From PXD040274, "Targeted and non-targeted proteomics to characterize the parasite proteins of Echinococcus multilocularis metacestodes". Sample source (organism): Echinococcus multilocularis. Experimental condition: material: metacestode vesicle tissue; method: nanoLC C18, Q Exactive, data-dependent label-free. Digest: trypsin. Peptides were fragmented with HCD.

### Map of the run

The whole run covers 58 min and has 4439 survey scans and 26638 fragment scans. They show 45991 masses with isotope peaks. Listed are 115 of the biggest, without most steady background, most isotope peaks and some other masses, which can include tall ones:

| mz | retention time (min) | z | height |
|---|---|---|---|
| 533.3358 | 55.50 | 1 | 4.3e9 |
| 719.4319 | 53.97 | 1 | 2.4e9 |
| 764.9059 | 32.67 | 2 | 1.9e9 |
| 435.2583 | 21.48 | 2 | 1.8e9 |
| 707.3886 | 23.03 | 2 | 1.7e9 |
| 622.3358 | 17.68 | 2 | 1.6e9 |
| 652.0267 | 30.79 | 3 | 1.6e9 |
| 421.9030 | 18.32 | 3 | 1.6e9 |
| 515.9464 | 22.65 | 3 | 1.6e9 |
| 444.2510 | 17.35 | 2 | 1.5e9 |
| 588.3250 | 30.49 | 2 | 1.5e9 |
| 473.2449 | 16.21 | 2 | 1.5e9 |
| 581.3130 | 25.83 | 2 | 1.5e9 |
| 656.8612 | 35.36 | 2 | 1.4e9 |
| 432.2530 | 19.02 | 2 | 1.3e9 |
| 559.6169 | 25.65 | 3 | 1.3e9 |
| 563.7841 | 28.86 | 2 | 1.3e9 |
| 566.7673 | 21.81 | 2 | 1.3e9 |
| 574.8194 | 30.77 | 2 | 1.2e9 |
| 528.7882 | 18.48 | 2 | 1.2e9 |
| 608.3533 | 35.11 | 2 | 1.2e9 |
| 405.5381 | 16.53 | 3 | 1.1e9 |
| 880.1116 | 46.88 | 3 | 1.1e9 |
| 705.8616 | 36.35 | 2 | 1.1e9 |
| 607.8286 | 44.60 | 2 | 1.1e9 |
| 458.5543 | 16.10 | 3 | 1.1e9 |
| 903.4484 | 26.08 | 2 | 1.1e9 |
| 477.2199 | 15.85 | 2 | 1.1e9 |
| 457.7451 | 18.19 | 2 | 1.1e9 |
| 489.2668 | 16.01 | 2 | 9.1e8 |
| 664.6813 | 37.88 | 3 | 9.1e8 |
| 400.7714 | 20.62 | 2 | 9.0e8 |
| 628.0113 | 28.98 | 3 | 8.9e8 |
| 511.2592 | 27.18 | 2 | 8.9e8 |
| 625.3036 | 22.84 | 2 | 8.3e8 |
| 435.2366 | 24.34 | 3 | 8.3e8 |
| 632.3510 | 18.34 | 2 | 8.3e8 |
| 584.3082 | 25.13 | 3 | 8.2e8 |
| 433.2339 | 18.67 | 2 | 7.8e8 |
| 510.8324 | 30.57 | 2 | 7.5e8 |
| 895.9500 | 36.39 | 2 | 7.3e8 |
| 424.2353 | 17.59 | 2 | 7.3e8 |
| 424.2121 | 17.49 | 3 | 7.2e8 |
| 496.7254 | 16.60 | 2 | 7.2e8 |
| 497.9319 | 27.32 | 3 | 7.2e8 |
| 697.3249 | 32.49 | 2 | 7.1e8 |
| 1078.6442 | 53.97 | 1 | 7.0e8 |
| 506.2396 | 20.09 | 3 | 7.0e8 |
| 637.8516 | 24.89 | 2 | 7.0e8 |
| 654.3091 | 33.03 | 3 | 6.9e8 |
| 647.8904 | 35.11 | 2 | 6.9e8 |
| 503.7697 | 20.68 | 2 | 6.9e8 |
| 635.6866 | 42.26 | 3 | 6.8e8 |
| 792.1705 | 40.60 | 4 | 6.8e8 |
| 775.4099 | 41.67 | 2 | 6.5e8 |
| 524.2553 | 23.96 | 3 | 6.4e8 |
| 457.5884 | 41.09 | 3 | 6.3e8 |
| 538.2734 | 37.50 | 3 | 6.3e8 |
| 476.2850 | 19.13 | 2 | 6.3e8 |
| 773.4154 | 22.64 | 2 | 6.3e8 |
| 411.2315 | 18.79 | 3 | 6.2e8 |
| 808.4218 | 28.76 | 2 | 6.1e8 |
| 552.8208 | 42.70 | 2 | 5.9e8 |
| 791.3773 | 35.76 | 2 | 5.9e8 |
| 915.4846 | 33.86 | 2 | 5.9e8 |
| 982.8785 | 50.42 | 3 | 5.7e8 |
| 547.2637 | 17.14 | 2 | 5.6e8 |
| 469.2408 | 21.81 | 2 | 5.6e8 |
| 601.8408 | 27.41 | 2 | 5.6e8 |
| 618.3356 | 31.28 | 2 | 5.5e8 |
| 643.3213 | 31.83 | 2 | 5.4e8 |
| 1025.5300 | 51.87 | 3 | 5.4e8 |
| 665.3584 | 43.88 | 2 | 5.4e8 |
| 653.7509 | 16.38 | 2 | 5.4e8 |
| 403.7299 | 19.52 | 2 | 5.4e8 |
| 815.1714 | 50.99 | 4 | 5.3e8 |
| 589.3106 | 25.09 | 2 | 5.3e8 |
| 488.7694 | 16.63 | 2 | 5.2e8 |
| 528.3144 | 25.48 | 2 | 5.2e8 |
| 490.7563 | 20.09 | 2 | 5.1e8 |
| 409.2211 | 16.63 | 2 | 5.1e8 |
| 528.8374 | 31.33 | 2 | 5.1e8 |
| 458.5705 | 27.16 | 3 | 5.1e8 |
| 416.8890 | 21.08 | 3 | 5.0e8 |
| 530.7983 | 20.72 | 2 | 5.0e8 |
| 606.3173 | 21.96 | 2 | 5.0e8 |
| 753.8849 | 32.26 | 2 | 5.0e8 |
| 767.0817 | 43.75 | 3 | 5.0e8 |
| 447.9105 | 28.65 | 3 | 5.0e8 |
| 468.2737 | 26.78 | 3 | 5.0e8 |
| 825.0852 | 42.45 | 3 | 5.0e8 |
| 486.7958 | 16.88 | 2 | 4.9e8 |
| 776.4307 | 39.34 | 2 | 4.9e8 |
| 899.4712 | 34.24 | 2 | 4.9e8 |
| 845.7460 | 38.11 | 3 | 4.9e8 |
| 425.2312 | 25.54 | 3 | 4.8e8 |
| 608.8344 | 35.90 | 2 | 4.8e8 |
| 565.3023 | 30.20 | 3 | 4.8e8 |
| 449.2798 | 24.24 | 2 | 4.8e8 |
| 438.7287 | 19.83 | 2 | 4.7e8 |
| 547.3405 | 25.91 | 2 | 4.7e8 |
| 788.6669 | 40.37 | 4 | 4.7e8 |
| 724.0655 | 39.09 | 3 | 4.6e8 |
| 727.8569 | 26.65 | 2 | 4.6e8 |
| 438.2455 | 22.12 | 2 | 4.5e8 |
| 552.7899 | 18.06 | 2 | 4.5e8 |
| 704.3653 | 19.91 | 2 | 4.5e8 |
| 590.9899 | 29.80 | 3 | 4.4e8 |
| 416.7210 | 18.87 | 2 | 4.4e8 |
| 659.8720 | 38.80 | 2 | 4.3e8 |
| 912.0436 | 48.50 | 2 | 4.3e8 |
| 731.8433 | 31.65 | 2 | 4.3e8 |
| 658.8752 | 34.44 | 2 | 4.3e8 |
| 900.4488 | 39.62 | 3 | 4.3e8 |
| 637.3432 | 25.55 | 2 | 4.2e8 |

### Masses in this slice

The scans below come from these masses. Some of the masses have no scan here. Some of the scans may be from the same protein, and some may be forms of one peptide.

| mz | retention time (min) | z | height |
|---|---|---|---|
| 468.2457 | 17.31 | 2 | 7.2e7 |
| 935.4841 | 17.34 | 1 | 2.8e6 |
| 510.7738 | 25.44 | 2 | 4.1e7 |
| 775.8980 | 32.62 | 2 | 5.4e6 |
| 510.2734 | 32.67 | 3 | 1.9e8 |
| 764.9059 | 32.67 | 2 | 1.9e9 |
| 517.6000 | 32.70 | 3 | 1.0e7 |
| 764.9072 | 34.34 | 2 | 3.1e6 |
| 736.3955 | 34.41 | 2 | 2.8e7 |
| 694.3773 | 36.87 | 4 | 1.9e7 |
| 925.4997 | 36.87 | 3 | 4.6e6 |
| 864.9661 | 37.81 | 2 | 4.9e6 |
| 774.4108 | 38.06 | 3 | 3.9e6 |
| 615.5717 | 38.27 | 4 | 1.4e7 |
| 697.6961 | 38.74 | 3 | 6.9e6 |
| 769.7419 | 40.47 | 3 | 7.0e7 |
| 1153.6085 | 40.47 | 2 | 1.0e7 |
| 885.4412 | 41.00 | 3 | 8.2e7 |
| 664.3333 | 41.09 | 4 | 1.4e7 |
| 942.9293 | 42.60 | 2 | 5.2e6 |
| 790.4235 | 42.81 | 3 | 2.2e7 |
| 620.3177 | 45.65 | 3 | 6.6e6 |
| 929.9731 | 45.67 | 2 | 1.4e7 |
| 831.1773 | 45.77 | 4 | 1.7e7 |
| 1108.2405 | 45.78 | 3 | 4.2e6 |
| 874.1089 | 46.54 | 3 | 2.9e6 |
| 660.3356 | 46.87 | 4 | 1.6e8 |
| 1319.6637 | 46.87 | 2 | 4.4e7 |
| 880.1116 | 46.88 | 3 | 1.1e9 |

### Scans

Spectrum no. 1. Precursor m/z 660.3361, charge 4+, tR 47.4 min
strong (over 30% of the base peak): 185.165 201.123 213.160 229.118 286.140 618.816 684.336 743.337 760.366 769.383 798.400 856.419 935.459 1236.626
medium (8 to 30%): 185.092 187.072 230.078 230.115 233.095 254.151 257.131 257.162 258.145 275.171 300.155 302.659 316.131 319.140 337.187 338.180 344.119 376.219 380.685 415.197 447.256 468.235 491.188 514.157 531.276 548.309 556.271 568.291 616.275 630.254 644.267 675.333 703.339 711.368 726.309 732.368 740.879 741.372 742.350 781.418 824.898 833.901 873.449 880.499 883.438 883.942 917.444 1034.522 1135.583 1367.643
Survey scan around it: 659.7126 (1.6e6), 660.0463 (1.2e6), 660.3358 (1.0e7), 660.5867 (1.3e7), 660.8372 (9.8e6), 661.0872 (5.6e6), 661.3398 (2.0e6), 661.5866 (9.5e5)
ID: VINDNFGIVEGLMTTVHSYTATQK (prob. 99%)
Marked peaks: {"y_8": 935.459, "a_2": 185.165, "y_7": 798.400, "y_14++": 769.383, "b_7-NH3": 743.337, "b_7": 760.366, "int. VE": 229.118, "y_12++": 684.336, "int. TV": 201.123, "y_11++": 618.816, "y_11": 1236.626, "b_8-NH3": 856.419, "b_2": 213.160, "int. VEG": 286.140, "y_9": 1034.522, "y_8++": 468.235, "y_6": 711.368, "y_2-NH3": 258.145, "y_10": 1135.583, "y_3": 376.219, "b_8": 873.449, "int. EGL": 300.155, "y_15++": 833.901, "int. ND": 230.078, "y_15-H2O++": 824.898, "int. EG": 187.072, "y_2-H2O": 257.162, "y_5": 548.309, "b_5": 556.271, "y_16++ 13C": 883.942, "y_12-H2O++": 675.333, "y_10++": 568.291, "y_2": 275.171, "b_6": 703.339, "b_7-H2O": 742.350, "int. TVH": 338.180, "y_8-H2O": 917.444, "int. NDN": 344.119, "int. TQ": 230.115, "y_4": 447.256, "int. NFG": 319.140, "int. NDNF": 491.188, "int. MT": 233.095, "y_13-NH3++": 732.368, "y_5-NH3": 531.276, "y_13++": 740.879, "y_16++": 883.438}

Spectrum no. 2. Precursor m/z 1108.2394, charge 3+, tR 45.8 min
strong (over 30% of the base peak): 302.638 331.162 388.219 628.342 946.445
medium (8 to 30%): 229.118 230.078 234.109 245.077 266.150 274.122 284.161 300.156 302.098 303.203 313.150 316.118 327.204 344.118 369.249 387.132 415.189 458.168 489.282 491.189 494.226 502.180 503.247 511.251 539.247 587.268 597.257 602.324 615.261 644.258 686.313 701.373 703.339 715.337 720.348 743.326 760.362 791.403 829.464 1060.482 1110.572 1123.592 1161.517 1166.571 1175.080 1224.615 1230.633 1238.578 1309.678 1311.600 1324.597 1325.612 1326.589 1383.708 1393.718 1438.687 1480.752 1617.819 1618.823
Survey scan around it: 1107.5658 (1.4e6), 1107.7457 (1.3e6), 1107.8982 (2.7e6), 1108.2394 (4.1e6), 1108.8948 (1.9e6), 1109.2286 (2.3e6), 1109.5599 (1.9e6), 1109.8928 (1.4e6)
ID: VINDNFGIVEGLMTTVHSYTATQKVVDGPSK selected as M+2 (prob. 90%)
Marked peaks: {"y_4": 388.219, "y_23++": 1224.615, "y_25++": 1309.678, "y_15 13C": 1618.823, "b_7-NH3": 743.326, "y_5": 503.247, "y_15": 1617.819, "y_21++": 1110.572, "int. NDN": 344.118, "y_6": 602.324, "y_22++": 1175.080, "int. NDNF": 491.189, "y_14": 1480.752, "y_7": 701.373, "b_5-NH3": 539.247, "b_6": 703.339, "y_13": 1393.718, "b_7": 760.362, "y_22-NH3++": 1166.571, "y_8": 829.464, "b_6-NH3": 686.313, "int. EGL": 300.156, "b_3": 327.204}

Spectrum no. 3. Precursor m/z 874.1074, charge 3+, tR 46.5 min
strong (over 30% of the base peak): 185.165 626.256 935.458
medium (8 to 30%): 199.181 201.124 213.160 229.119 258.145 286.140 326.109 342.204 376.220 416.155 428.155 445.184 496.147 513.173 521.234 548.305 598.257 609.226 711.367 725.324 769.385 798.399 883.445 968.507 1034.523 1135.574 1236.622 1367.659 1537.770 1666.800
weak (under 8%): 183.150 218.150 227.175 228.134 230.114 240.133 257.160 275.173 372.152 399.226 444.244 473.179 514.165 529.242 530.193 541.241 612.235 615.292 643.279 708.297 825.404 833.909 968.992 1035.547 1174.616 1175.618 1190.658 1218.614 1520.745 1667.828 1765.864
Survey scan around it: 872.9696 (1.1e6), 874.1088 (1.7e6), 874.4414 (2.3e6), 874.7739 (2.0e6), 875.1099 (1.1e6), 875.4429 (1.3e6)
Compared with scan 1, this peptide measures about 18.01 Da lighter. Shared peaks include that scan's y_7, y_8, y_9, y_10, y_11, y_14++, y_15++ and y_16++.
ID: VIND[-18.0106]NFGIVEGLMTTVHSYTATQK (prob. 85%)
Marked peaks: {"a_2": 185.165, "y_8": 935.458, "y_7": 798.399, "b_2": 213.160, "y_11": 1236.622, "y_12": 1367.659, "b_7-NH3": 725.324, "y_16++": 883.445, "y_10": 1135.574, "y_14": 1537.770, "y_9": 1034.523, "int. IVE": 342.204, "y_2-NH3": 258.145, "y_6": 711.367, "int. ND[-18.0106]N": 326.109, "int. VEG": 286.140, "int. D[-18.0106]NFG": 416.155, "int. VE": 229.119, "y_5": 548.305, "y_3": 376.220, "int. TV": 201.124, "y_14++": 769.385, "b_5-NH3": 521.234, "y_15": 1666.800, "y_18++": 968.507, "int. ND[-18.0106]NF": 473.179, "y_15++": 833.909, "y_16": 1765.864, "b_16-H2O": 1667.828, "y_2": 275.173, "y_11-H2O": 1218.614, "y_15-NH3++": 825.404, "int. IN": 228.134, "y_2-H2O": 257.160, "y_14-NH3": 1520.745, "int. TQ": 230.114, "int. GIVE": 399.226}

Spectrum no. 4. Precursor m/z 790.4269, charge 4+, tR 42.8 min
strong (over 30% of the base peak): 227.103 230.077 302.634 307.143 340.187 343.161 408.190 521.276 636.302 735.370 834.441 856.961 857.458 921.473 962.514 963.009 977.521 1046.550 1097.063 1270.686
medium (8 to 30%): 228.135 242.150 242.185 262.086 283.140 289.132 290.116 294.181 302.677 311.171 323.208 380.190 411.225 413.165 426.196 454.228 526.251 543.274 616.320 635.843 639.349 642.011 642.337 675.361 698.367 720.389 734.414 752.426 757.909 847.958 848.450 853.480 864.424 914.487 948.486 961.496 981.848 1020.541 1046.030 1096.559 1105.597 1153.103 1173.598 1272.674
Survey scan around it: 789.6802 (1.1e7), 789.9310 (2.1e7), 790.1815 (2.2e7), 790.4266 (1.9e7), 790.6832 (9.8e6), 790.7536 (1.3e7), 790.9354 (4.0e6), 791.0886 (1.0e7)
ID: VIPELN[+0.9840]GKLTGMAFRVPTPNVSVVDLTC[+57.0215]K selected as M+2 (prob. 90%)
Marked peaks: {"y_6": 735.370, "y_2": 307.143, "y_8": 921.473, "y_5": 636.302, "y_3": 408.190, "y_4": 521.276, "y_20++ 13C": 1097.063, "y_7": 834.441, "int. IPE": 340.187, "y_20++": 1096.559, "y_21++": 1153.103, "int. PNV": 311.171, "y_19++": 1046.030, "y_11++": 616.320, "y_2-NH3": 290.116, "y_2-H2O": 289.132, "y_9": 1020.541}

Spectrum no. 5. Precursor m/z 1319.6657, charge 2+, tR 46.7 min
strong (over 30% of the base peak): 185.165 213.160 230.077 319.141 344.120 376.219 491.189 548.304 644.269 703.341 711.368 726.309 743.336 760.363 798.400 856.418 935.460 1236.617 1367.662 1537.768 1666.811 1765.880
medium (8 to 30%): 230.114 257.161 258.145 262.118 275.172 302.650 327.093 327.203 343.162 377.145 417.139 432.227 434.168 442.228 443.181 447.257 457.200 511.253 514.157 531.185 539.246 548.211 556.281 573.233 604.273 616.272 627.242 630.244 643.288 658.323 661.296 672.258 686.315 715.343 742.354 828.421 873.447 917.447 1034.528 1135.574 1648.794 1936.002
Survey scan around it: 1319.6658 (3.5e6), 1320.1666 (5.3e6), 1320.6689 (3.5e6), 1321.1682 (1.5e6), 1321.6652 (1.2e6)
The same neutral mass as scan 1, at another charge. Recurring here: scan 1's y_4, y_5, y_6, y_7, y_8, y_9, y_10 and y_11.
ID: VINDNFGIVEGLMTTVHSYTATQK (prob. 99%)
Marked peaks: {"y_8": 935.460, "b_7-NH3": 743.336, "y_7": 798.400, "int. ND": 230.077, "a_2": 185.165, "y_14": 1537.768, "int. NDN": 344.120, "int. NDNF": 491.189, "y_16": 1765.880, "y_15": 1666.811, "y_12": 1367.662, "b_2": 213.160, "b_7": 760.363, "y_5": 548.304, "y_11": 1236.617, "b_6": 703.341, "y_3": 376.219, "int. NFG": 319.141, "y_6": 711.368, "b_8-NH3": 856.418, "b_6-NH3": 686.315, "y_9": 1034.528, "b_5-NH3": 539.246, "y_10": 1135.574, "int. NF": 262.118, "y_4": 447.257, "y_2-NH3": 258.145, "b_4": 442.228, "y_18": 1936.002, "b_3": 327.203, "b_7-H2O": 742.354, "int. DNFG": 434.168, "y_2": 275.172, "int. TQ": 230.114, "int. IND": 343.162, "y_8-H2O": 917.447, "int. NFGI": 432.227, "b_8": 873.447, "y_15-H2O": 1648.794, "int. DNF": 377.145, "y_2-H2O": 257.161}

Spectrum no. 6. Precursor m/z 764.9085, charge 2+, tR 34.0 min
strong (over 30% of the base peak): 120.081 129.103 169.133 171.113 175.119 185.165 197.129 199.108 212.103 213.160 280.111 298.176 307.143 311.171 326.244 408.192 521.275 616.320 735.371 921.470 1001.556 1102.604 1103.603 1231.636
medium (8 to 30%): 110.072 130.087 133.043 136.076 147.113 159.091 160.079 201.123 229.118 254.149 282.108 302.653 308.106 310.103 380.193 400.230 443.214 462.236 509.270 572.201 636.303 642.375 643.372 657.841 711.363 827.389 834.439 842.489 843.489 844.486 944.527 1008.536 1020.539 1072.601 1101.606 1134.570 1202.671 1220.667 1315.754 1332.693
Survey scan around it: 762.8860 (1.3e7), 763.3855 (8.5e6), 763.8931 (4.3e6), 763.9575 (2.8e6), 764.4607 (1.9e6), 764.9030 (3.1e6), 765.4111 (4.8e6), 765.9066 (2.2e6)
ID: VPTPNVSVVDLTC[+57.0215]K (prob. 99%)
Marked peaks: {"b_2": 197.129, "y_8": 921.470, "y_11": 1231.636, "y_2": 307.143, "b_11-H2O": 1103.603, "a_2": 169.133, "y_11++": 616.320, "y_1-H2O": 129.103, "int. PNV": 311.171, "y_6": 735.371, "y_4": 521.275, "y_3": 408.192, "b_3": 298.176, "y_1": 147.113, "y_9": 1020.539, "y_5": 636.303, "y_1-NH3": 130.087, "immonium C(cam)": 133.043, "y_7": 834.439, "b_10": 1008.536, "b_5": 509.270, "y_12": 1332.693, "y_12-H2O++": 657.841}

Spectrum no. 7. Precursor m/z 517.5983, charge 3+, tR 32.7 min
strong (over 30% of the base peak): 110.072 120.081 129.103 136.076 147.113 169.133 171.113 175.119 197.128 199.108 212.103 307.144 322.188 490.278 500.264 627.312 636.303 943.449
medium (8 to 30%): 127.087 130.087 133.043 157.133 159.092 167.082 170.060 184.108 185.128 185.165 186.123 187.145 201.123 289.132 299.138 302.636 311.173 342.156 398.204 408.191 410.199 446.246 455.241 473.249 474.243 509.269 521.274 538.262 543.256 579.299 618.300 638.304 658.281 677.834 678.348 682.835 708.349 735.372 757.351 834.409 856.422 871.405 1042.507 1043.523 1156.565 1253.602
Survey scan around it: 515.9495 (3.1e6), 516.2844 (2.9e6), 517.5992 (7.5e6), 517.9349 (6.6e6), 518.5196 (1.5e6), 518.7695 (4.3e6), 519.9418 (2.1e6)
Relative to scan 6, the neutral mass is about 21.97 Da heavier. Recurring here: scan 6's b_2, b_5, y_1, y_2, y_3 and y_4. Shifted by that mass: scan 6's y_5 to 658.281, y_6 to 757.351, y_7 to 856.422, y_8 to 943.449, y_9 to 1042.507.
ID: VPTPNVSVVDLTC[+57.0215]K with a sodium ion in place of a proton (+21.982 Da); the site is not settled (prob. 90%)
Marked peaks: {"y_11++": 627.312, "y_8": 943.449, "y_2": 307.144, "y_1-H2O": 129.103, "y_1": 147.113, "a_2": 169.133, "b_2": 197.128, "int. PNV": 311.173, "y_1-NH3": 130.087, "y_4": 521.274, "y_9": 1042.507, "y_3": 408.191, "y_10": 1156.565, "y_11": 1253.602, "y_12++": 677.834, "y_6": 757.351, "b_7-NH3": 678.348, "y_5": 658.281, "immonium C(cam)": 133.043, "y_7": 856.422, "y_11-H2O++": 618.300, "b_5": 509.269, "int. PTPN": 410.199, "y_2-H2O": 289.132, "int. PNVS": 398.204}

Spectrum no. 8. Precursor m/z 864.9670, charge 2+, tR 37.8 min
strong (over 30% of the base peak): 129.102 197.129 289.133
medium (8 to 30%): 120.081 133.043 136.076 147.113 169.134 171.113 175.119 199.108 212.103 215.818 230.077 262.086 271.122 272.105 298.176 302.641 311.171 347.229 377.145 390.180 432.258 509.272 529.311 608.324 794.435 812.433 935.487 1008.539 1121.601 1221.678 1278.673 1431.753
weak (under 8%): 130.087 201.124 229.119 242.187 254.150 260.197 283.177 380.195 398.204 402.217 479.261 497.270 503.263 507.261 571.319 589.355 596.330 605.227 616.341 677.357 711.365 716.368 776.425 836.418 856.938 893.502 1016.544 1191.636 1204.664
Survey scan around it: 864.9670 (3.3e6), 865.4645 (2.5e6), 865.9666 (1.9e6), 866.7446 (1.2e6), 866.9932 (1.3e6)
Against scan 6, this peptide measures about 200.12 Da heavier. The peaks in common include that scan's b_2, b_3, b_5 and b_10. Moved by the same mass: scan 6's y_1 to 347.229 (y_3 here), y_2 to 507.261 (y_4 here), y_5 to 836.418 (y_7 here), y_6 to 935.487 (y_8 here), y_11 to 1431.753 (y_13 here).
ID: VPTPNVSVVDLTC[+57.0215]KLS (prob. 98%)
Marked peaks: {"b_2": 197.129, "int. PNV": 311.171, "a_2": 169.134, "immonium C(cam)": 133.043, "b_10": 1008.539, "b_5": 509.272, "y_3": 347.229, "b_3": 298.176, "b_8": 794.435, "y_13": 1431.753, "int. TC[+57.0215]K": 390.180, "y_8": 935.487, "y_4": 507.261, "y_7": 836.418, "b_12-H2O": 1204.664, "int. C[+57.0215]KL": 402.217, "b_7-H2O": 677.357, "y_2-H2O": 201.124, "int. PNVS": 398.204, "int. PNVSV": 497.270, "int. LTC[+57.0215]K": 503.263, "b_9": 893.502, "y_9-H2O": 1016.544, "b_8-H2O": 776.425}

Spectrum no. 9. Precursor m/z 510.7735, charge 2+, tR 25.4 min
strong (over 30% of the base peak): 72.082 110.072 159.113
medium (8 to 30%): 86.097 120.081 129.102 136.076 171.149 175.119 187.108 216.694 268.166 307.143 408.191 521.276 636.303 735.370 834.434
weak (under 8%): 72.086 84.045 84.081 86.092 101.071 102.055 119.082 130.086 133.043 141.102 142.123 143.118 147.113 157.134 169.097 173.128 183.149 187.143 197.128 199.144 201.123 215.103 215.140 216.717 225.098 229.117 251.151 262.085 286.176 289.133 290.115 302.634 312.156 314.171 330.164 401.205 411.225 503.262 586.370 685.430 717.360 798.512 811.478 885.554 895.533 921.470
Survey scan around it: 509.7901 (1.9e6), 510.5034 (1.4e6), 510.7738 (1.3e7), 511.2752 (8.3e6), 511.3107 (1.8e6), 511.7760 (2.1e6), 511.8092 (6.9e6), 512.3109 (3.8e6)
Compared with scan 6, the neutral mass is about 508.27 Da lighter. Recurring here: scan 6's y_1, y_2, y_3, y_4, y_5, y_6, y_7 and y_8.
ID: VSVVDLTC[+57.0215]K (prob. 99%)
Marked peaks: {"immonium V": 72.082, "a_2": 159.113, "b_2": 187.108, "y_2": 307.143, "immonium L/I": 86.097, "y_6": 735.370, "y_5": 636.303, "y_3": 408.191, "b_3-H2O": 268.166, "y_4": 521.276, "y_1-H2O": 129.102, "int. VV-CO": 171.149, "y_7": 834.434, "immonium K-NH3": 84.081, "y_8": 921.470, "b_2-H2O": 169.097, "int. LT-CO": 187.143, "y_1": 147.113, "int. VVD": 314.171, "int. TC[+57.0215]": 262.085, "int. DL-CO": 201.123, "y_1-NH3": 130.086, "int. DLT-H2O": 312.156, "y_2-H2O": 289.133, "int. VV": 199.144, "int. SVVD": 401.205, "int. LT-H2O": 197.128, "b_3": 286.176, "y_2-NH3": 290.115, "y_6-H2O": 717.360, "immonium C(cam)": 133.043, "int. LT": 215.140, "int. VD": 215.103, "y_4-H2O": 503.262, "int. DL": 229.117, "int. DLT": 330.164}

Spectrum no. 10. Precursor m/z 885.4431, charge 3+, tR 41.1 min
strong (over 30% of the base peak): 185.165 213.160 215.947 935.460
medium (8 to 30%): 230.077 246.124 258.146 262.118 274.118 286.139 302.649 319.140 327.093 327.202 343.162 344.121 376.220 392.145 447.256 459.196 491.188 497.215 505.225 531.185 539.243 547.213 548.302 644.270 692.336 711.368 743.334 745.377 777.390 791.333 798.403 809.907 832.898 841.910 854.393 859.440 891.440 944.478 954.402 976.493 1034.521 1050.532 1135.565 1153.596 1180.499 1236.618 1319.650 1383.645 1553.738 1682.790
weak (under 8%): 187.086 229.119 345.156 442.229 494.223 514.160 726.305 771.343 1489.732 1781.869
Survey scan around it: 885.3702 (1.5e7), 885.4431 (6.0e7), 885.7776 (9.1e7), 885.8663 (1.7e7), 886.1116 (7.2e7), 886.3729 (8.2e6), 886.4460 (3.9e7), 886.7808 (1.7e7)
Against scan 5, this peptide measures about 15.99 Da heavier. Shared peaks include scan 5's y_4, y_5, y_6, y_7, y_8, y_9, y_10 and y_11. Moved by the same mass: scan 5's y_12 to 1383.645, y_14 to 1553.738, y_15 to 1682.790, y_16 to 1781.869.
ID: VINDNFGIVEGLM[+15.9949]TTVHSYTATQK (prob. 99%)
Marked peaks: {"a_2": 185.165, "y_8": 935.460, "b_2": 213.160, "int. ND": 230.077, "y_7": 798.403, "y_16++": 891.440, "y_11": 1236.618, "y_15++": 841.910, "int. NDN": 344.121, "y_10": 1135.565, "y_14++": 777.390, "y_3": 376.220, "y_2-NH3": 258.146, "y_18++": 976.493, "int. NDNF": 491.188, "y_16-CH4SO++": 859.440, "y_12-CH4SO": 1319.650, "b_7-NH3": 743.334, "y_12": 1383.645, "y_4": 447.256, "y_5": 548.302, "y_15-H2O++": 832.898, "y_14": 1553.738, "b_5-NH3": 539.243, "y_6": 711.368, "y_15-CH4SO++": 809.907, "int. VEG": 286.139, "y_9": 1034.521, "int. NF": 262.118, "b_3": 327.202, "int. IND": 343.162, "y_15": 1682.790, "int. NFG": 319.140, "y_12++": 692.336, "int. VE": 229.119, "b_4": 442.229, "y_16": 1781.869}

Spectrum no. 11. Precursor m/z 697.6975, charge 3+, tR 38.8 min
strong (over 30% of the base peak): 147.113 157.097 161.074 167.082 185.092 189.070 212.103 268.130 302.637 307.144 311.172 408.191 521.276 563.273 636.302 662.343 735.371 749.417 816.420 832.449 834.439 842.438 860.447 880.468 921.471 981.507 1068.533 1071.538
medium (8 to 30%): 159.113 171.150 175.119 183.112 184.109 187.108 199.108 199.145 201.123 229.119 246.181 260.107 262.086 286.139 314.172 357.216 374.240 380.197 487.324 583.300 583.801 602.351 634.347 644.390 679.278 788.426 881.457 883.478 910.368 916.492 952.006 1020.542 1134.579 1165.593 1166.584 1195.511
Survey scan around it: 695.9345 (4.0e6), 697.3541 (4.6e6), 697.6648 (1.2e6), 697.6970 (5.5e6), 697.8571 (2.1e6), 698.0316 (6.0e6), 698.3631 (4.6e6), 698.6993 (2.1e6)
Against scan 6, the neutral mass is about 562.27 Da heavier. The peaks in common include scan 6's y_2, y_3, y_4, y_5, y_6, y_7, y_8 and y_9. Moved by the same mass: scan 6's b_3 to 860.447 (b_8 here), b_5 to 1071.538 (b_10 here).
ID: GMAFRVPTPNVSVVDLTC[+57.0215]K (prob. 99%)
Marked peaks: {"y_8": 921.471, "int. PN": 212.103, "y_2": 307.144, "b_8": 860.447, "y_6": 735.371, "y_3": 408.191, "y_4": 521.276, "y_5": 636.302, "b_10": 1071.538, "y_7": 834.439, "a_2": 161.074, "y_1": 147.113, "a_8": 832.449, "b_2": 189.070, "b_6": 662.343, "b_5": 563.273, "b_16++": 842.438, "int. PNV": 311.172, "y_7-H2O": 816.420, "y_9": 1020.542, "int. VS-CO": 159.113, "int. DL-CO": 201.123, "int. VV-CO": 171.150, "int. DL": 229.119, "y_17++": 952.006, "b_3": 260.107, "int. TC[+57.0215]": 262.086, "int. VS": 187.108, "a_6": 634.347, "int. VV": 199.145, "int. PN-CO": 184.109, "y_10": 1134.579, "int. PT": 199.108, "b_7++": 380.197, "int. VVD": 314.172, "y_16++": 916.492}

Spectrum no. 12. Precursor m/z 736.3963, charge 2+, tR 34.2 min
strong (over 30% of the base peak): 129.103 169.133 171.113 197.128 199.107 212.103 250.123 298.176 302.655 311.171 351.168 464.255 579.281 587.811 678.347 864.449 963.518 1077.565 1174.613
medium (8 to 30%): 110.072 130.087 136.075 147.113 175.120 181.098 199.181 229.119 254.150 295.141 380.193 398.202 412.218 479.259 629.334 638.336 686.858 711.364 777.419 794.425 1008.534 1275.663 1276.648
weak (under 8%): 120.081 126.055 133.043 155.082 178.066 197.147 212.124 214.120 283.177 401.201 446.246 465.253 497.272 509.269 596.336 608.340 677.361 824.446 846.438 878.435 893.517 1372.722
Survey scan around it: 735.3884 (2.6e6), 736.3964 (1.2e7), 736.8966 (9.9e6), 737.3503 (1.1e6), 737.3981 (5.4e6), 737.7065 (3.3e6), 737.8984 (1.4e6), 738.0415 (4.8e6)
Compared with scan 6, this peptide measures about 57.02 Da lighter. Recurring here: that scan's b_2, b_3, b_5, b_10 and y_1. Shifted by that mass: that scan's y_2 to 250.123, y_3 to 351.168, y_4 to 464.255, y_5 to 579.281, y_6 to 678.347.
ID: VPTPNVSVVDLTCK (prob. 99%)
Marked peaks: {"y_11": 1174.613, "y_11++": 587.811, "b_2": 197.128, "y_8": 864.449, "int. PN": 212.103, "int. PT": 199.107, "a_2": 169.133, "int. PNV": 311.171, "y_6": 678.347, "y_1-H2O": 129.103, "int. PT-CO": 171.113, "y_9": 963.518, "y_5": 579.281, "y_3": 351.168, "b_3": 298.176, "y_4": 464.255, "y_2": 250.123, "y_10": 1077.565, "y_12": 1275.663, "y_7": 777.419, "y_1": 147.113, "y_1-NH3": 130.087, "b_10": 1008.534, "y_12-H2O++": 629.334, "int. PT-H2O": 181.098, "y_12++": 638.336, "int. TPNV": 412.218, "y_13++": 686.858, "int. PNVS": 398.202, "int. DL": 229.119, "int. PNVSVV": 596.336, "b_6": 608.340, "int. NV": 214.120, "b_5": 509.269, "y_13": 1372.722, "b_7-H2O": 677.361, "b_9": 893.517, "int. PNVSV": 497.272, "y_8-H2O": 846.438, "int. SVVD": 401.201, "y_4-H2O": 446.246}

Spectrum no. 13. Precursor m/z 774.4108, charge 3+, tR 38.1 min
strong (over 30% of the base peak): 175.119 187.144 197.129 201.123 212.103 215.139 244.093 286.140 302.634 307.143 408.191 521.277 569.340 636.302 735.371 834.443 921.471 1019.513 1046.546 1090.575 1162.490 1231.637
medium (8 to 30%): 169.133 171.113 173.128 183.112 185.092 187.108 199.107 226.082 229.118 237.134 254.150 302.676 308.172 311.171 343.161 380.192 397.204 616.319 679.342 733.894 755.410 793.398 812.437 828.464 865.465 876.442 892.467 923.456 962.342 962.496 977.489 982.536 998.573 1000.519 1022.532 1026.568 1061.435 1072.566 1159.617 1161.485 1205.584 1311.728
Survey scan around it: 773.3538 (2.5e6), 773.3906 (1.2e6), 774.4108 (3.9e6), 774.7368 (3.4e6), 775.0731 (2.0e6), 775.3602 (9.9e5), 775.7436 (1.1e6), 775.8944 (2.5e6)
Relative to scan 11, this peptide measures about 230.14 Da heavier. Recurring here: that scan's y_2, y_3, y_4, y_5, y_6, y_7 and y_8. Moved by the same mass: that scan's b_5 to 793.398 (b_7 here), b_6 to 892.467 (b_8 here), b_8 to 1090.575 (b_10 here).
ID: LTGM[+15.9949]AFRVPTPNVSVVDLTC[+57.0215]K (prob. 90%)
Marked peaks: {"y_8": 921.471, "int. PN": 212.103, "y_2": 307.143, "y_6": 735.371, "a_2": 187.144, "y_3": 408.191, "y_4": 521.277, "y_5": 636.302, "b_10": 1090.575, "y_7": 834.443, "b_2-H2O": 197.129, "b_2": 215.139, "y_11": 1231.637, "int. DL-CO": 201.123, "b_10-CH4SO": 1026.568, "y_11++": 616.319, "int. PNV": 311.171, "b_3-H2O": 254.150, "int. DL": 229.118, "b_8": 892.467, "b_7": 793.398, "int. PT-CO": 171.113, "int. PT": 199.107, "int. VS": 187.108, "b_10-H2O": 1072.566, "b_7++": 397.204}

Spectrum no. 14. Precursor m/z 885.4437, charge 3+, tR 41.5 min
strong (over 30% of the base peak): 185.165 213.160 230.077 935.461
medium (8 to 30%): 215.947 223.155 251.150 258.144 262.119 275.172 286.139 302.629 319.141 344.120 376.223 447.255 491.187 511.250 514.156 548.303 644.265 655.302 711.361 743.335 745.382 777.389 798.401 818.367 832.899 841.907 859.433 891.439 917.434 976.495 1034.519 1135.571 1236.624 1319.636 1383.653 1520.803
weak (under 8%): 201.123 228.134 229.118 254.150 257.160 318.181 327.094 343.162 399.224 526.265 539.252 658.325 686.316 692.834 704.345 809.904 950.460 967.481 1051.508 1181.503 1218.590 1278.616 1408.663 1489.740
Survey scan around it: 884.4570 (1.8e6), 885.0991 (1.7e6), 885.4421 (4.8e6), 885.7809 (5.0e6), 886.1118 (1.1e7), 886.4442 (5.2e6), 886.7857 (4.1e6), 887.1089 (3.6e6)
Same precursor as scan 10 and at about the same time. Recurring here: that scan's y_9, y_10, y_11, y_12, y_14++, y_15++, y_16++ and y_18++.
ID: VINDNFGIVEGLM[+15.9949]TTVHSYTATQK (prob. 99%)
Marked peaks: {"a_2": 185.165, "y_8": 935.461, "b_2": 213.160, "int. ND": 230.077, "y_7": 798.401, "y_16++": 891.439, "y_11": 1236.624, "int. NDN": 344.120, "y_15++": 841.907, "y_18++": 976.495, "y_2-NH3": 258.144, "y_3": 376.223, "y_9": 1034.519, "y_14++": 777.389, "y_10": 1135.571, "int. NDNF": 491.187, "int. VEG": 286.139, "y_5": 548.303, "int. NF": 262.119, "y_14-CH4SO++": 745.382, "y_6": 711.361, "b_7-NH3": 743.335, "y_12": 1383.653, "int. NFG": 319.141, "y_15-H2O++": 832.899, "y_2": 275.172, "y_8-H2O": 917.434, "y_4": 447.255, "y_15-CH4SO++": 809.904, "int. IND": 343.162, "y_18-H2O++": 967.481, "b_5-NH3": 539.252, "int. TV": 201.123, "y_2-H2O": 257.160, "int. VE": 229.118, "int. IN": 228.134, "b_6-NH3": 686.316, "int. FGI": 318.181, "int. GIVE": 399.224}

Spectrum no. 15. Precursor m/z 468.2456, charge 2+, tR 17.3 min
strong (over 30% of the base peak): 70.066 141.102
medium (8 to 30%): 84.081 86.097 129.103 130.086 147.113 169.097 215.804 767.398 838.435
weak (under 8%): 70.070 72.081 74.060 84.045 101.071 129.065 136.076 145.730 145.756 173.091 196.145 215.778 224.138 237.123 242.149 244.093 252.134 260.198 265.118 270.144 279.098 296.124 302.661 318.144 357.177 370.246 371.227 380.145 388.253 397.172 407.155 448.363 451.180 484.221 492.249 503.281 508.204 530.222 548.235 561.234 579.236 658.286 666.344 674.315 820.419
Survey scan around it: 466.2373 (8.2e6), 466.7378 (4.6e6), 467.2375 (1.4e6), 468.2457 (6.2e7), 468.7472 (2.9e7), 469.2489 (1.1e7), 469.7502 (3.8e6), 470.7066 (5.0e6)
ID: PATYDQIK (prob. 99%)
Marked peaks: {"immonium P": 70.066, "a_2": 141.102, "b_2": 169.097, "y_1": 147.113, "y_1-H2O": 129.103, "immonium L/I": 86.097, "y_6": 767.398, "y_7": 838.435, "immonium K-NH3": 84.081, "y_1-NH3": 130.086, "int. DQ": 244.093, "y_3-NH3": 371.227, "y_4": 503.281, "y_2": 260.198, "int. TY-CO": 237.123, "int. TY": 265.118, "int. YDQ": 407.155, "int. TYD": 380.145, "b_3": 270.144, "immonium Q": 101.071, "int. TYDQ": 508.204, "y_3-H2O": 370.246, "immonium Y": 136.076, "y_5": 666.344, "immonium Q-NH3": 84.045, "y_3": 388.253, "int. AT": 173.091, "a_3": 242.149, "b_5": 548.235, "b_5-H2O": 530.222, "b_6-H2O": 658.286, "int. ATYD": 451.180, "int. YD": 279.098, "y_7-H2O": 820.419, "b_3-H2O": 252.134, "int. DQI": 357.177, "immonium T": 74.060}

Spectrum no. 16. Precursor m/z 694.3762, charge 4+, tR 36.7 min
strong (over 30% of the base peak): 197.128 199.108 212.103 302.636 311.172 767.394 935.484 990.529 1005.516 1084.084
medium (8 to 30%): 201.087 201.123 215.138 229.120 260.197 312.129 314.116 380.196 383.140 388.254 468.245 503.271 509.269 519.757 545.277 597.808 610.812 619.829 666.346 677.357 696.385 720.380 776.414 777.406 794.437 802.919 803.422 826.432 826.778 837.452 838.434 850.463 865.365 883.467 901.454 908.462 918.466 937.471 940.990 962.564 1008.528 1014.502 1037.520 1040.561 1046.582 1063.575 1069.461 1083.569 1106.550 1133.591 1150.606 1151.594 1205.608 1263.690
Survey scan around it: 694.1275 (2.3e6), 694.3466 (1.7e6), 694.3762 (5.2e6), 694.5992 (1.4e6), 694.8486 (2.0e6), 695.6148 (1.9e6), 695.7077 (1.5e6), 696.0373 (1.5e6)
ID: VPTPNVSVVDLTC[+57.0215]KLSKPATYDQIK selected as M+1 (prob. 99%)
Marked peaks: {"y_8": 935.484, "int. PN": 212.103, "int. PT": 199.108, "int. PNV": 311.172, "b_2": 197.128, "y_17++": 990.529, "y_6": 767.394, "y_19++": 1083.569, "y_16++": 940.990, "b_10": 1008.528, "b_8": 794.437, "y_8++": 468.245, "y_9": 1063.575, "y_10": 1150.606, "y_15++": 883.467, "b_7-H2O": 677.357, "y_7": 838.434, "int. LS": 201.123, "y_2": 260.197, "b_5": 509.269, "y_13++": 776.414, "b_8-NH3": 777.406, "b_15-H2O++": 803.422, "y_11": 1263.690, "y_5": 666.346, "y_22++++": 619.829, "int. LT": 215.138, "int. DL": 229.120, "y_10-NH3": 1133.591, "y_12++": 696.385, "y_8-NH3": 918.466, "y_3": 388.254}

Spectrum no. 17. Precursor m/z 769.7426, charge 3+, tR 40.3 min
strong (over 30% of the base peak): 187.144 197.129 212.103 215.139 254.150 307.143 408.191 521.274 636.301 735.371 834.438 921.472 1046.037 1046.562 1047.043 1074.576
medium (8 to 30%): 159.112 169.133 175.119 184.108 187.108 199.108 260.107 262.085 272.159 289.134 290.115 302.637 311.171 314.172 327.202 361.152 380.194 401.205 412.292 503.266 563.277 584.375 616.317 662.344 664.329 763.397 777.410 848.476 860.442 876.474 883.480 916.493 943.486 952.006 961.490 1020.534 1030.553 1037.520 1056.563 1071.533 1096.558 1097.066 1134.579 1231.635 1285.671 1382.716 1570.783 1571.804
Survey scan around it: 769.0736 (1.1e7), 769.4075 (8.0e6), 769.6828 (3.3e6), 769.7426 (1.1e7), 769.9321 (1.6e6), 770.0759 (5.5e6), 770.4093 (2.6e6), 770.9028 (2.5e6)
ID: LTGMAFRVPTPNVSVVDLTC[+57.0215]K selected as M+2 (prob. 99%)
Marked peaks: {"y_2": 307.143, "a_2": 187.144, "y_8": 921.472, "int. PN": 212.103, "y_6": 735.371, "y_3": 408.191, "b_3-H2O": 254.150, "y_4": 521.274, "y_5": 636.301, "b_2": 215.139, "b_10": 1074.576, "y_7": 834.438, "b_2-H2O": 197.129, "y_19++": 1046.037, "int. PNV": 311.171, "y_17++": 952.006, "y_9": 1020.534, "b_7": 777.410, "b_3": 272.159, "y_11": 1231.635, "b_8": 876.474, "y_2-NH3": 290.115, "int. VS": 187.108, "y_16++": 916.493, "int. VS-CO": 159.112, "y_20++ 13C": 1097.066, "b_10-H2O": 1056.563, "int. TC[+57.0215]": 262.085, "a_8": 848.476, "int. PN-CO": 184.108, "b_20-NH3++": 1071.533, "int. PT": 199.108, "y_11++": 616.317, "y_4-H2O": 503.266, "parent-NH3+++": 763.397, "y_17-NH3++": 943.486, "int. GMA": 260.107, "y_2-H2O": 289.134, "int. SVVD": 401.205, "b_12": 1285.671, "y_10": 1134.579, "int. TGMA": 361.152, "y_20++": 1096.558, "int. VVD": 314.172, "y_19-NH3++": 1037.520}

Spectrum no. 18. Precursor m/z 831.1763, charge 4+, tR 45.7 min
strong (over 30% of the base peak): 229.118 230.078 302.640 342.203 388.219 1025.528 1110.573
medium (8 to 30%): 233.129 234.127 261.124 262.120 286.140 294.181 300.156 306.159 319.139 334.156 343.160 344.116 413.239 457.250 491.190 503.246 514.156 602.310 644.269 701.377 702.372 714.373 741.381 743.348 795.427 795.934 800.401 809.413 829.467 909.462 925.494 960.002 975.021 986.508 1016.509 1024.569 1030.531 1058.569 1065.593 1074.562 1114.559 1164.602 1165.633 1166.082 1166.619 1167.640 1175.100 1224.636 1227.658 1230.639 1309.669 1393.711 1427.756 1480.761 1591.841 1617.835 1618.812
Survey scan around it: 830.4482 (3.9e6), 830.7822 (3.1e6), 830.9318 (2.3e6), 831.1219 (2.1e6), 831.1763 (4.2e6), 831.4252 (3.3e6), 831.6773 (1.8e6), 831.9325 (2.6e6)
ID: VINDNFGIVEGLMTTVHSYTATQKVVDGPSK selected as M+1 (prob. 90%)
Marked peaks: {"y_4": 388.219, "int. IVE": 342.203, "y_21++": 1110.573, "y_19++": 1025.528, "y_23++": 1224.636, "y_15++": 809.413, "y_18++": 960.002, "y_22++": 1175.100, "y_7": 701.377, "y_6": 602.310, "y_14": 1480.761, "y_15": 1617.835, "y_5": 503.246, "y_17++": 909.462, "int. NFG": 319.139, "int. NDNF": 491.190, "int. VEG": 286.140, "y_8": 829.467, "y_25++": 1309.669, "y_13": 1393.711, "y_10": 1058.569, "int. IND": 343.160, "y_19-H2O++": 1016.509, "y_30+++": 1074.562, "b_7-NH3": 743.348, "y_22-H2O++": 1166.082, "y_15-H2O++": 800.401, "int. EGL": 300.156}

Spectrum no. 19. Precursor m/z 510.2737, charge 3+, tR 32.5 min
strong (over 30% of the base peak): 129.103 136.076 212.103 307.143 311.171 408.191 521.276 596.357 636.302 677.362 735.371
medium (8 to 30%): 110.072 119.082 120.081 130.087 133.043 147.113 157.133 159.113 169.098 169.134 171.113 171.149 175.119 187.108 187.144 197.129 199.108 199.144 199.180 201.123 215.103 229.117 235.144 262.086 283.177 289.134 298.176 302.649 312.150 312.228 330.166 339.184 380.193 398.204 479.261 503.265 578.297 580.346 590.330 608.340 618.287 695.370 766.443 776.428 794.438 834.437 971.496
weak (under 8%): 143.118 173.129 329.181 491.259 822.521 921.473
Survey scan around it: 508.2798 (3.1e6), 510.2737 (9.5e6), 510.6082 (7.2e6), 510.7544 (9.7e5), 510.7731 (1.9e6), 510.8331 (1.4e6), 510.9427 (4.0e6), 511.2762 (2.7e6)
Same neutral mass as scan 6, at another charge, but 2 min earlier. Shared peaks include scan 6's y_1, y_2, y_3, y_4, y_5, y_6, y_7 and y_8.
ID: VPTPNVSVVDLTC[+57.0215]K (prob. 99%)
Marked peaks: {"y_5": 636.302, "y_2": 307.143, "y_3": 408.191, "b_7-H2O": 677.362, "y_4": 521.276, "y_6": 735.371, "int. PN": 212.103, "int. PNV": 311.171, "y_1-H2O": 129.103, "int. DL-CO": 201.123, "b_6": 608.340, "b_7": 695.370, "int. TC[+57.0215]": 262.086, "y_1": 147.113, "int. VV-CO": 171.149, "int. VV": 199.144, "int. VD": 215.103, "int. DL": 229.117, "int. VS": 187.108, "b_8": 794.438, "y_2-H2O": 289.134, "immonium C(cam)": 133.043, "int. VS-CO": 159.113, "y_1-NH3": 130.087, "b_2": 197.129, "b_8-H2O": 776.428, "b_3": 298.176, "int. PNVS": 398.204, "y_4-H2O": 503.265, "b_6-H2O": 590.330, "int. VS-H2O": 169.098, "a_2": 169.134, "a_6": 580.346, "int. PT": 199.108, "int. DLT": 330.166, "y_5-H2O": 618.287, "y_7": 834.437, "a_8": 766.443, "int. PT-CO": 171.113, "b_5-H2O": 491.259, "y_8": 921.473}

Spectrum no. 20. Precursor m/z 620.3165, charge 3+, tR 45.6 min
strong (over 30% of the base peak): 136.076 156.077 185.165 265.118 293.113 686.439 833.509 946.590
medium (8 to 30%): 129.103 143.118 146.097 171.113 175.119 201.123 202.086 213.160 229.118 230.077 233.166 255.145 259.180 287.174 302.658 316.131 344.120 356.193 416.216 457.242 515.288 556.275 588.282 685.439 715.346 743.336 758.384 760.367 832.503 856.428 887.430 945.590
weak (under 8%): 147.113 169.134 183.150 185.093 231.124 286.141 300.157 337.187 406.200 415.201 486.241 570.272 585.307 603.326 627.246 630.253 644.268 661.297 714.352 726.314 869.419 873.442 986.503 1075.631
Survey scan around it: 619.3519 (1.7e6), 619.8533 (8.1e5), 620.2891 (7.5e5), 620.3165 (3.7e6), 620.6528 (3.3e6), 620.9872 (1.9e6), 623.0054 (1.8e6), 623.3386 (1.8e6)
Against scan 1, this peptide measures about 779.39 Da lighter. The peaks in common include that scan's b_2, b_5, b_7 and b_8. Moved by the same mass: that scan's y_8 to 156.077 (y_1 here), y_10 to 356.193 (y_3 here), y_11 to 457.242 (y_4 here).
ID: VINDNFGIVEGLMTTVH (prob. 99%)
Marked peaks: {"y_1": 156.077, "a_2": 185.165, "y_4": 457.242, "y_5": 588.282, "y_7": 758.384, "y_2": 255.145, "b_7-NH3": 743.336, "y_3": 356.193, "b_7": 760.367, "y_8": 887.430, "b_2": 213.160, "b_8-NH3": 856.428, "b_5": 556.275, "int. NDN": 344.120, "y_8-H2O": 869.419, "int. VEG": 286.141, "int. EGL": 300.157, "b_8": 873.442, "y_5-H2O": 570.272, "y_9": 986.503}

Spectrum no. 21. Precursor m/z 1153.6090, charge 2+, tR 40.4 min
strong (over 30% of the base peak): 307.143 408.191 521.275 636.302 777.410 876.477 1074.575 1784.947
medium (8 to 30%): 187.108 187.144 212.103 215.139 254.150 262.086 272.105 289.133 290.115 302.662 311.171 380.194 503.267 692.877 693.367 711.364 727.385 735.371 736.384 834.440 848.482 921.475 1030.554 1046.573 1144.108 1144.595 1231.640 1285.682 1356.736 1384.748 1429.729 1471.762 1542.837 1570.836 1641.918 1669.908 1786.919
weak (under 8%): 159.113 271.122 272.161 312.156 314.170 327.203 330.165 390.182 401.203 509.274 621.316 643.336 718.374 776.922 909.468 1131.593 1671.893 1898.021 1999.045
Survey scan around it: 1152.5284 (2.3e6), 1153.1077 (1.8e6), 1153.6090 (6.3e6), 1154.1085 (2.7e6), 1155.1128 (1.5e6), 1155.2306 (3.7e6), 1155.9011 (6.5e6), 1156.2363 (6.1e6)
ID: LTGMAFRVPTPNVSVVDLTC[+57.0215]K selected as M+1 (prob. 99%)
Marked peaks: {"y_2": 307.143, "y_3": 408.191, "y_4": 521.275, "b_10": 1074.575, "y_5": 636.302, "b_17": 1784.947, "b_7": 777.410, "b_8": 876.477, "y_6": 735.371, "int. TC[+57.0215]": 262.086, "a_8": 848.482, "y_2-H2O": 289.133, "int. PN": 212.103, "parent-NH3++": 1144.595, "y_8": 921.475, "b_15": 1570.836, "b_14++": 736.384, "y_2-NH3": 290.115, "int. PNV": 311.171, "y_11": 1231.640, "y_13": 1429.729, "b_13": 1384.748, "b_13++": 692.877, "b_14-H2O++": 727.385, "parent-H2O++": 1144.108, "y_4-H2O": 503.267, "b_2": 215.139, "b_3-H2O": 254.150, "a_16": 1641.918, "b_16": 1669.908, "b_12": 1285.682, "int. VS": 187.108, "a_2": 187.144, "y_7": 834.440, "b_14": 1471.762, "b_18": 1898.021, "y_3-H2O": 390.182, "int. DLT": 330.165, "b_3": 272.161, "b_12++": 643.336, "b_15-H2O++": 776.922, "int. SVVD": 401.203, "int. PTPNV": 509.274, "int. DLT-H2O": 312.156, "int. VS-CO": 159.113, "b_19": 1999.045, "b_6": 621.316, "int. VVD": 314.170}

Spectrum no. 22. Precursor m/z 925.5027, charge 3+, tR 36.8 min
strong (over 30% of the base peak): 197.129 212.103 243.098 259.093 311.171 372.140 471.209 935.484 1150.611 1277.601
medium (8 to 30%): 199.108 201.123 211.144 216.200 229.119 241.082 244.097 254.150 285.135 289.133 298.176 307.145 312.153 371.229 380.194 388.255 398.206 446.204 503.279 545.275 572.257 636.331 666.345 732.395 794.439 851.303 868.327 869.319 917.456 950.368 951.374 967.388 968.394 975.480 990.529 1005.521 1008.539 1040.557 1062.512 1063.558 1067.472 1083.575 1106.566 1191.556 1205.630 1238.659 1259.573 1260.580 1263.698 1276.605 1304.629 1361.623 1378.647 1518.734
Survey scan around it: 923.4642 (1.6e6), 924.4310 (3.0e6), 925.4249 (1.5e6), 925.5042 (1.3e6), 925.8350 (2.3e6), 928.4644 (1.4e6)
ID: VPTPNVSVVDLTC[+57.0215]KLSKPATYDQIK selected as M+1 (prob. 99%)
Marked peaks: {"y_8": 935.484, "b_2": 197.129, "y_10": 1150.611, "int. PNV": 311.171, "y_22++": 1238.659, "b_3": 298.176, "y_19++": 1083.575, "y_11": 1263.698, "b_10": 1008.539, "y_17++": 990.529, "y_3": 388.255, "y_3-NH3": 371.229, "y_5": 666.345, "int. PNVS": 398.206, "b_8": 794.439, "b_12-NH3": 1205.630, "y_4": 503.279}

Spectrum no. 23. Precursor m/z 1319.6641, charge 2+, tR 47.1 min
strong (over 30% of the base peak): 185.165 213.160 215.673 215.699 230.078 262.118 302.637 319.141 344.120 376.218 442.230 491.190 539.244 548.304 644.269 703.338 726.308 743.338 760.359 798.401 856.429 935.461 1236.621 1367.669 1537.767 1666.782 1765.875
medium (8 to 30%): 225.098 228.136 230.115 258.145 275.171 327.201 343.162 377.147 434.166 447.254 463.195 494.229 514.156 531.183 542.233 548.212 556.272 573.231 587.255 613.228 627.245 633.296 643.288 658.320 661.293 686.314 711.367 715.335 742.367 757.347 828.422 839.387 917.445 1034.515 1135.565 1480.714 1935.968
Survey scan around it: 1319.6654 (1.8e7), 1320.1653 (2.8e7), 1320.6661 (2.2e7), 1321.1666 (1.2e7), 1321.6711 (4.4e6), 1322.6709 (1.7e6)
Same neutral mass as scan 1, at another charge and at about the same time. Recurring here: that scan's y_4, y_5, y_6, y_7, y_8, y_9, y_10 and y_11.
ID: VINDNFGIVEGLMTTVHSYTATQK (prob. 99%)
Marked peaks: {"y_8": 935.461, "y_7": 798.401, "a_2": 185.165, "b_7-NH3": 743.338, "y_14": 1537.767, "int. NDN": 344.120, "y_16": 1765.875, "int. ND": 230.078, "b_2": 213.160, "y_12": 1367.669, "int. NDNF": 491.190, "y_11": 1236.621, "y_3": 376.218, "int. NFG": 319.141, "b_8-NH3": 856.429, "y_5": 548.304, "b_6": 703.338, "y_15": 1666.782, "b_5-NH3": 539.244, "int. NF": 262.118, "b_7": 760.359, "b_4": 442.230, "y_9": 1034.515, "y_6": 711.367, "y_10": 1135.565, "y_2-NH3": 258.145, "y_4": 447.254, "b_3": 327.201, "y_8-H2O": 917.445, "int. IND": 343.162, "y_18": 1935.968, "b_5": 556.272, "int. HS": 225.098, "int. DNFG": 434.166, "b_6-NH3": 686.314, "int. IN": 228.136, "int. DNF": 377.147, "int. TQ": 230.115, "y_2": 275.171}

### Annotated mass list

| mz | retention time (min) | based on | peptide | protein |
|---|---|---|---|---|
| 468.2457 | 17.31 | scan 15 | PATYDQIK | Glyceraldehyde-3-phosphate dehydrogenase (Q27652) |
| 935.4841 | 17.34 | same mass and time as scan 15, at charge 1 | PATYDQIK | Glyceraldehyde-3-phosphate dehydrogenase (Q27652) |
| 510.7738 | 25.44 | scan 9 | VSVVDLTC[+57.0215]K | Glyceraldehyde-3-phosphate dehydrogenase (Q27652) |
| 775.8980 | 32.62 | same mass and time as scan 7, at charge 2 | VPTPNVSVVDLTC[+57.0215]K + a sodium ion in place of a proton (+21.982 Da) (site open) | Glyceraldehyde-3-phosphate dehydrogenase (Q27652) |
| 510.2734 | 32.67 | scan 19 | VPTPNVSVVDLTC[+57.0215]K | Glyceraldehyde-3-phosphate dehydrogenase (Q27652) |
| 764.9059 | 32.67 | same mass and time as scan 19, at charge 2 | VPTPNVSVVDLTC[+57.0215]K | Glyceraldehyde-3-phosphate dehydrogenase (Q27652) |
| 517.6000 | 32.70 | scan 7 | VPTPNVSVVDLTC[+57.0215]K plus a sodium ion in place of a proton (+21.982 Da), site not determined | Glyceraldehyde-3-phosphate dehydrogenase (Q27652) |
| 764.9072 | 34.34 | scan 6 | VPTPNVSVVDLTC[+57.0215]K | Glyceraldehyde-3-phosphate dehydrogenase (Q27652) |
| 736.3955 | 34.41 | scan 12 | VPTPNVSVVDLTCK | Glyceraldehyde-3-phosphate dehydrogenase (Q27652) |
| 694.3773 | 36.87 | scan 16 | VPTPNVSVVDLTC[+57.0215]KLSKPATYDQIK selected as M+1 | Glyceraldehyde-3-phosphate dehydrogenase (Q27652) |
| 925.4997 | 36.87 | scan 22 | VPTPNVSVVDLTC[+57.0215]KLSKPATYDQIK selected as M+1 | Glyceraldehyde-3-phosphate dehydrogenase (Q27652) |
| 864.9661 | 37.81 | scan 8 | VPTPNVSVVDLTC[+57.0215]KLS | Glyceraldehyde-3-phosphate dehydrogenase (Q27652) |
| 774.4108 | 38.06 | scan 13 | LTGM[+15.9949]AFRVPTPNVSVVDLTC[+57.0215]K | Glyceraldehyde-3-phosphate dehydrogenase (Q27652) |
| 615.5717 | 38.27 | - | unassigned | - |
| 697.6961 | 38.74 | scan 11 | GMAFRVPTPNVSVVDLTC[+57.0215]K | Glyceraldehyde-3-phosphate dehydrogenase (Q27652) |
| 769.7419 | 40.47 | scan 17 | LTGMAFRVPTPNVSVVDLTC[+57.0215]K selected as M+2 | Glyceraldehyde-3-phosphate dehydrogenase (Q27652) |
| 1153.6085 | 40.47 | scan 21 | LTGMAFRVPTPNVSVVDLTC[+57.0215]K selected as M+1 | Glyceraldehyde-3-phosphate dehydrogenase (Q27652) |
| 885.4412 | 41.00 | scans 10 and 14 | VINDNFGIVEGLM[+15.9949]TTVHSYTATQK | Glyceraldehyde-3-phosphate dehydrogenase (Q27652) |
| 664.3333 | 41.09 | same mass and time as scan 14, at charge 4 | VINDNFGIVEGLM[+15.9949]TTVHSYTATQK | Glyceraldehyde-3-phosphate dehydrogenase (Q27652) |
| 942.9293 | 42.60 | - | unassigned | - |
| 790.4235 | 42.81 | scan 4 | VIPELN[+0.9840]GKLTGMAFRVPTPNVSVVDLTC[+57.0215]K selected as M+2 | Glyceraldehyde-3-phosphate dehydrogenase (Q27652) |
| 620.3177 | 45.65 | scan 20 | VINDNFGIVEGLMTTVH | Glyceraldehyde-3-phosphate dehydrogenase (Q27652) |
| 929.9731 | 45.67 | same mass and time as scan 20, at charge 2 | VINDNFGIVEGLMTTVH | Glyceraldehyde-3-phosphate dehydrogenase (Q27652) |
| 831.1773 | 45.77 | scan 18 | VINDNFGIVEGLMTTVHSYTATQKVVDGPSK selected as M+1 | Glyceraldehyde-3-phosphate dehydrogenase (Q27652) |
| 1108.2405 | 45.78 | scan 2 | VINDNFGIVEGLMTTVHSYTATQKVVDGPSK selected as M+2 | Glyceraldehyde-3-phosphate dehydrogenase (Q27652) |
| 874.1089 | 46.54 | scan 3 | VIND[-18.0106]NFGIVEGLMTTVHSYTATQK | Glyceraldehyde-3-phosphate dehydrogenase (Q27652) |
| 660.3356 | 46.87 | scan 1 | VINDNFGIVEGLMTTVHSYTATQK | Glyceraldehyde-3-phosphate dehydrogenase (Q27652) |
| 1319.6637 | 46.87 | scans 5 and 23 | VINDNFGIVEGLMTTVHSYTATQK | Glyceraldehyde-3-phosphate dehydrogenase (Q27652) |
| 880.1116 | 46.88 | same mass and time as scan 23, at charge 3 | VINDNFGIVEGLMTTVHSYTATQK | Glyceraldehyde-3-phosphate dehydrogenase (Q27652) |

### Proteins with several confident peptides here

- Scans 1, 2, 3, 4, 5, 6, 7, 8, 9, 10, 11, 12, 13, 14, 15, 16, 17, 18, 19, 20, 21, 22 and 23: 11 peptides of Glyceraldehyde-3-phosphate dehydrogenase (Q27652). These scans cover residues 162-192 and 219-258 of its 336 residues.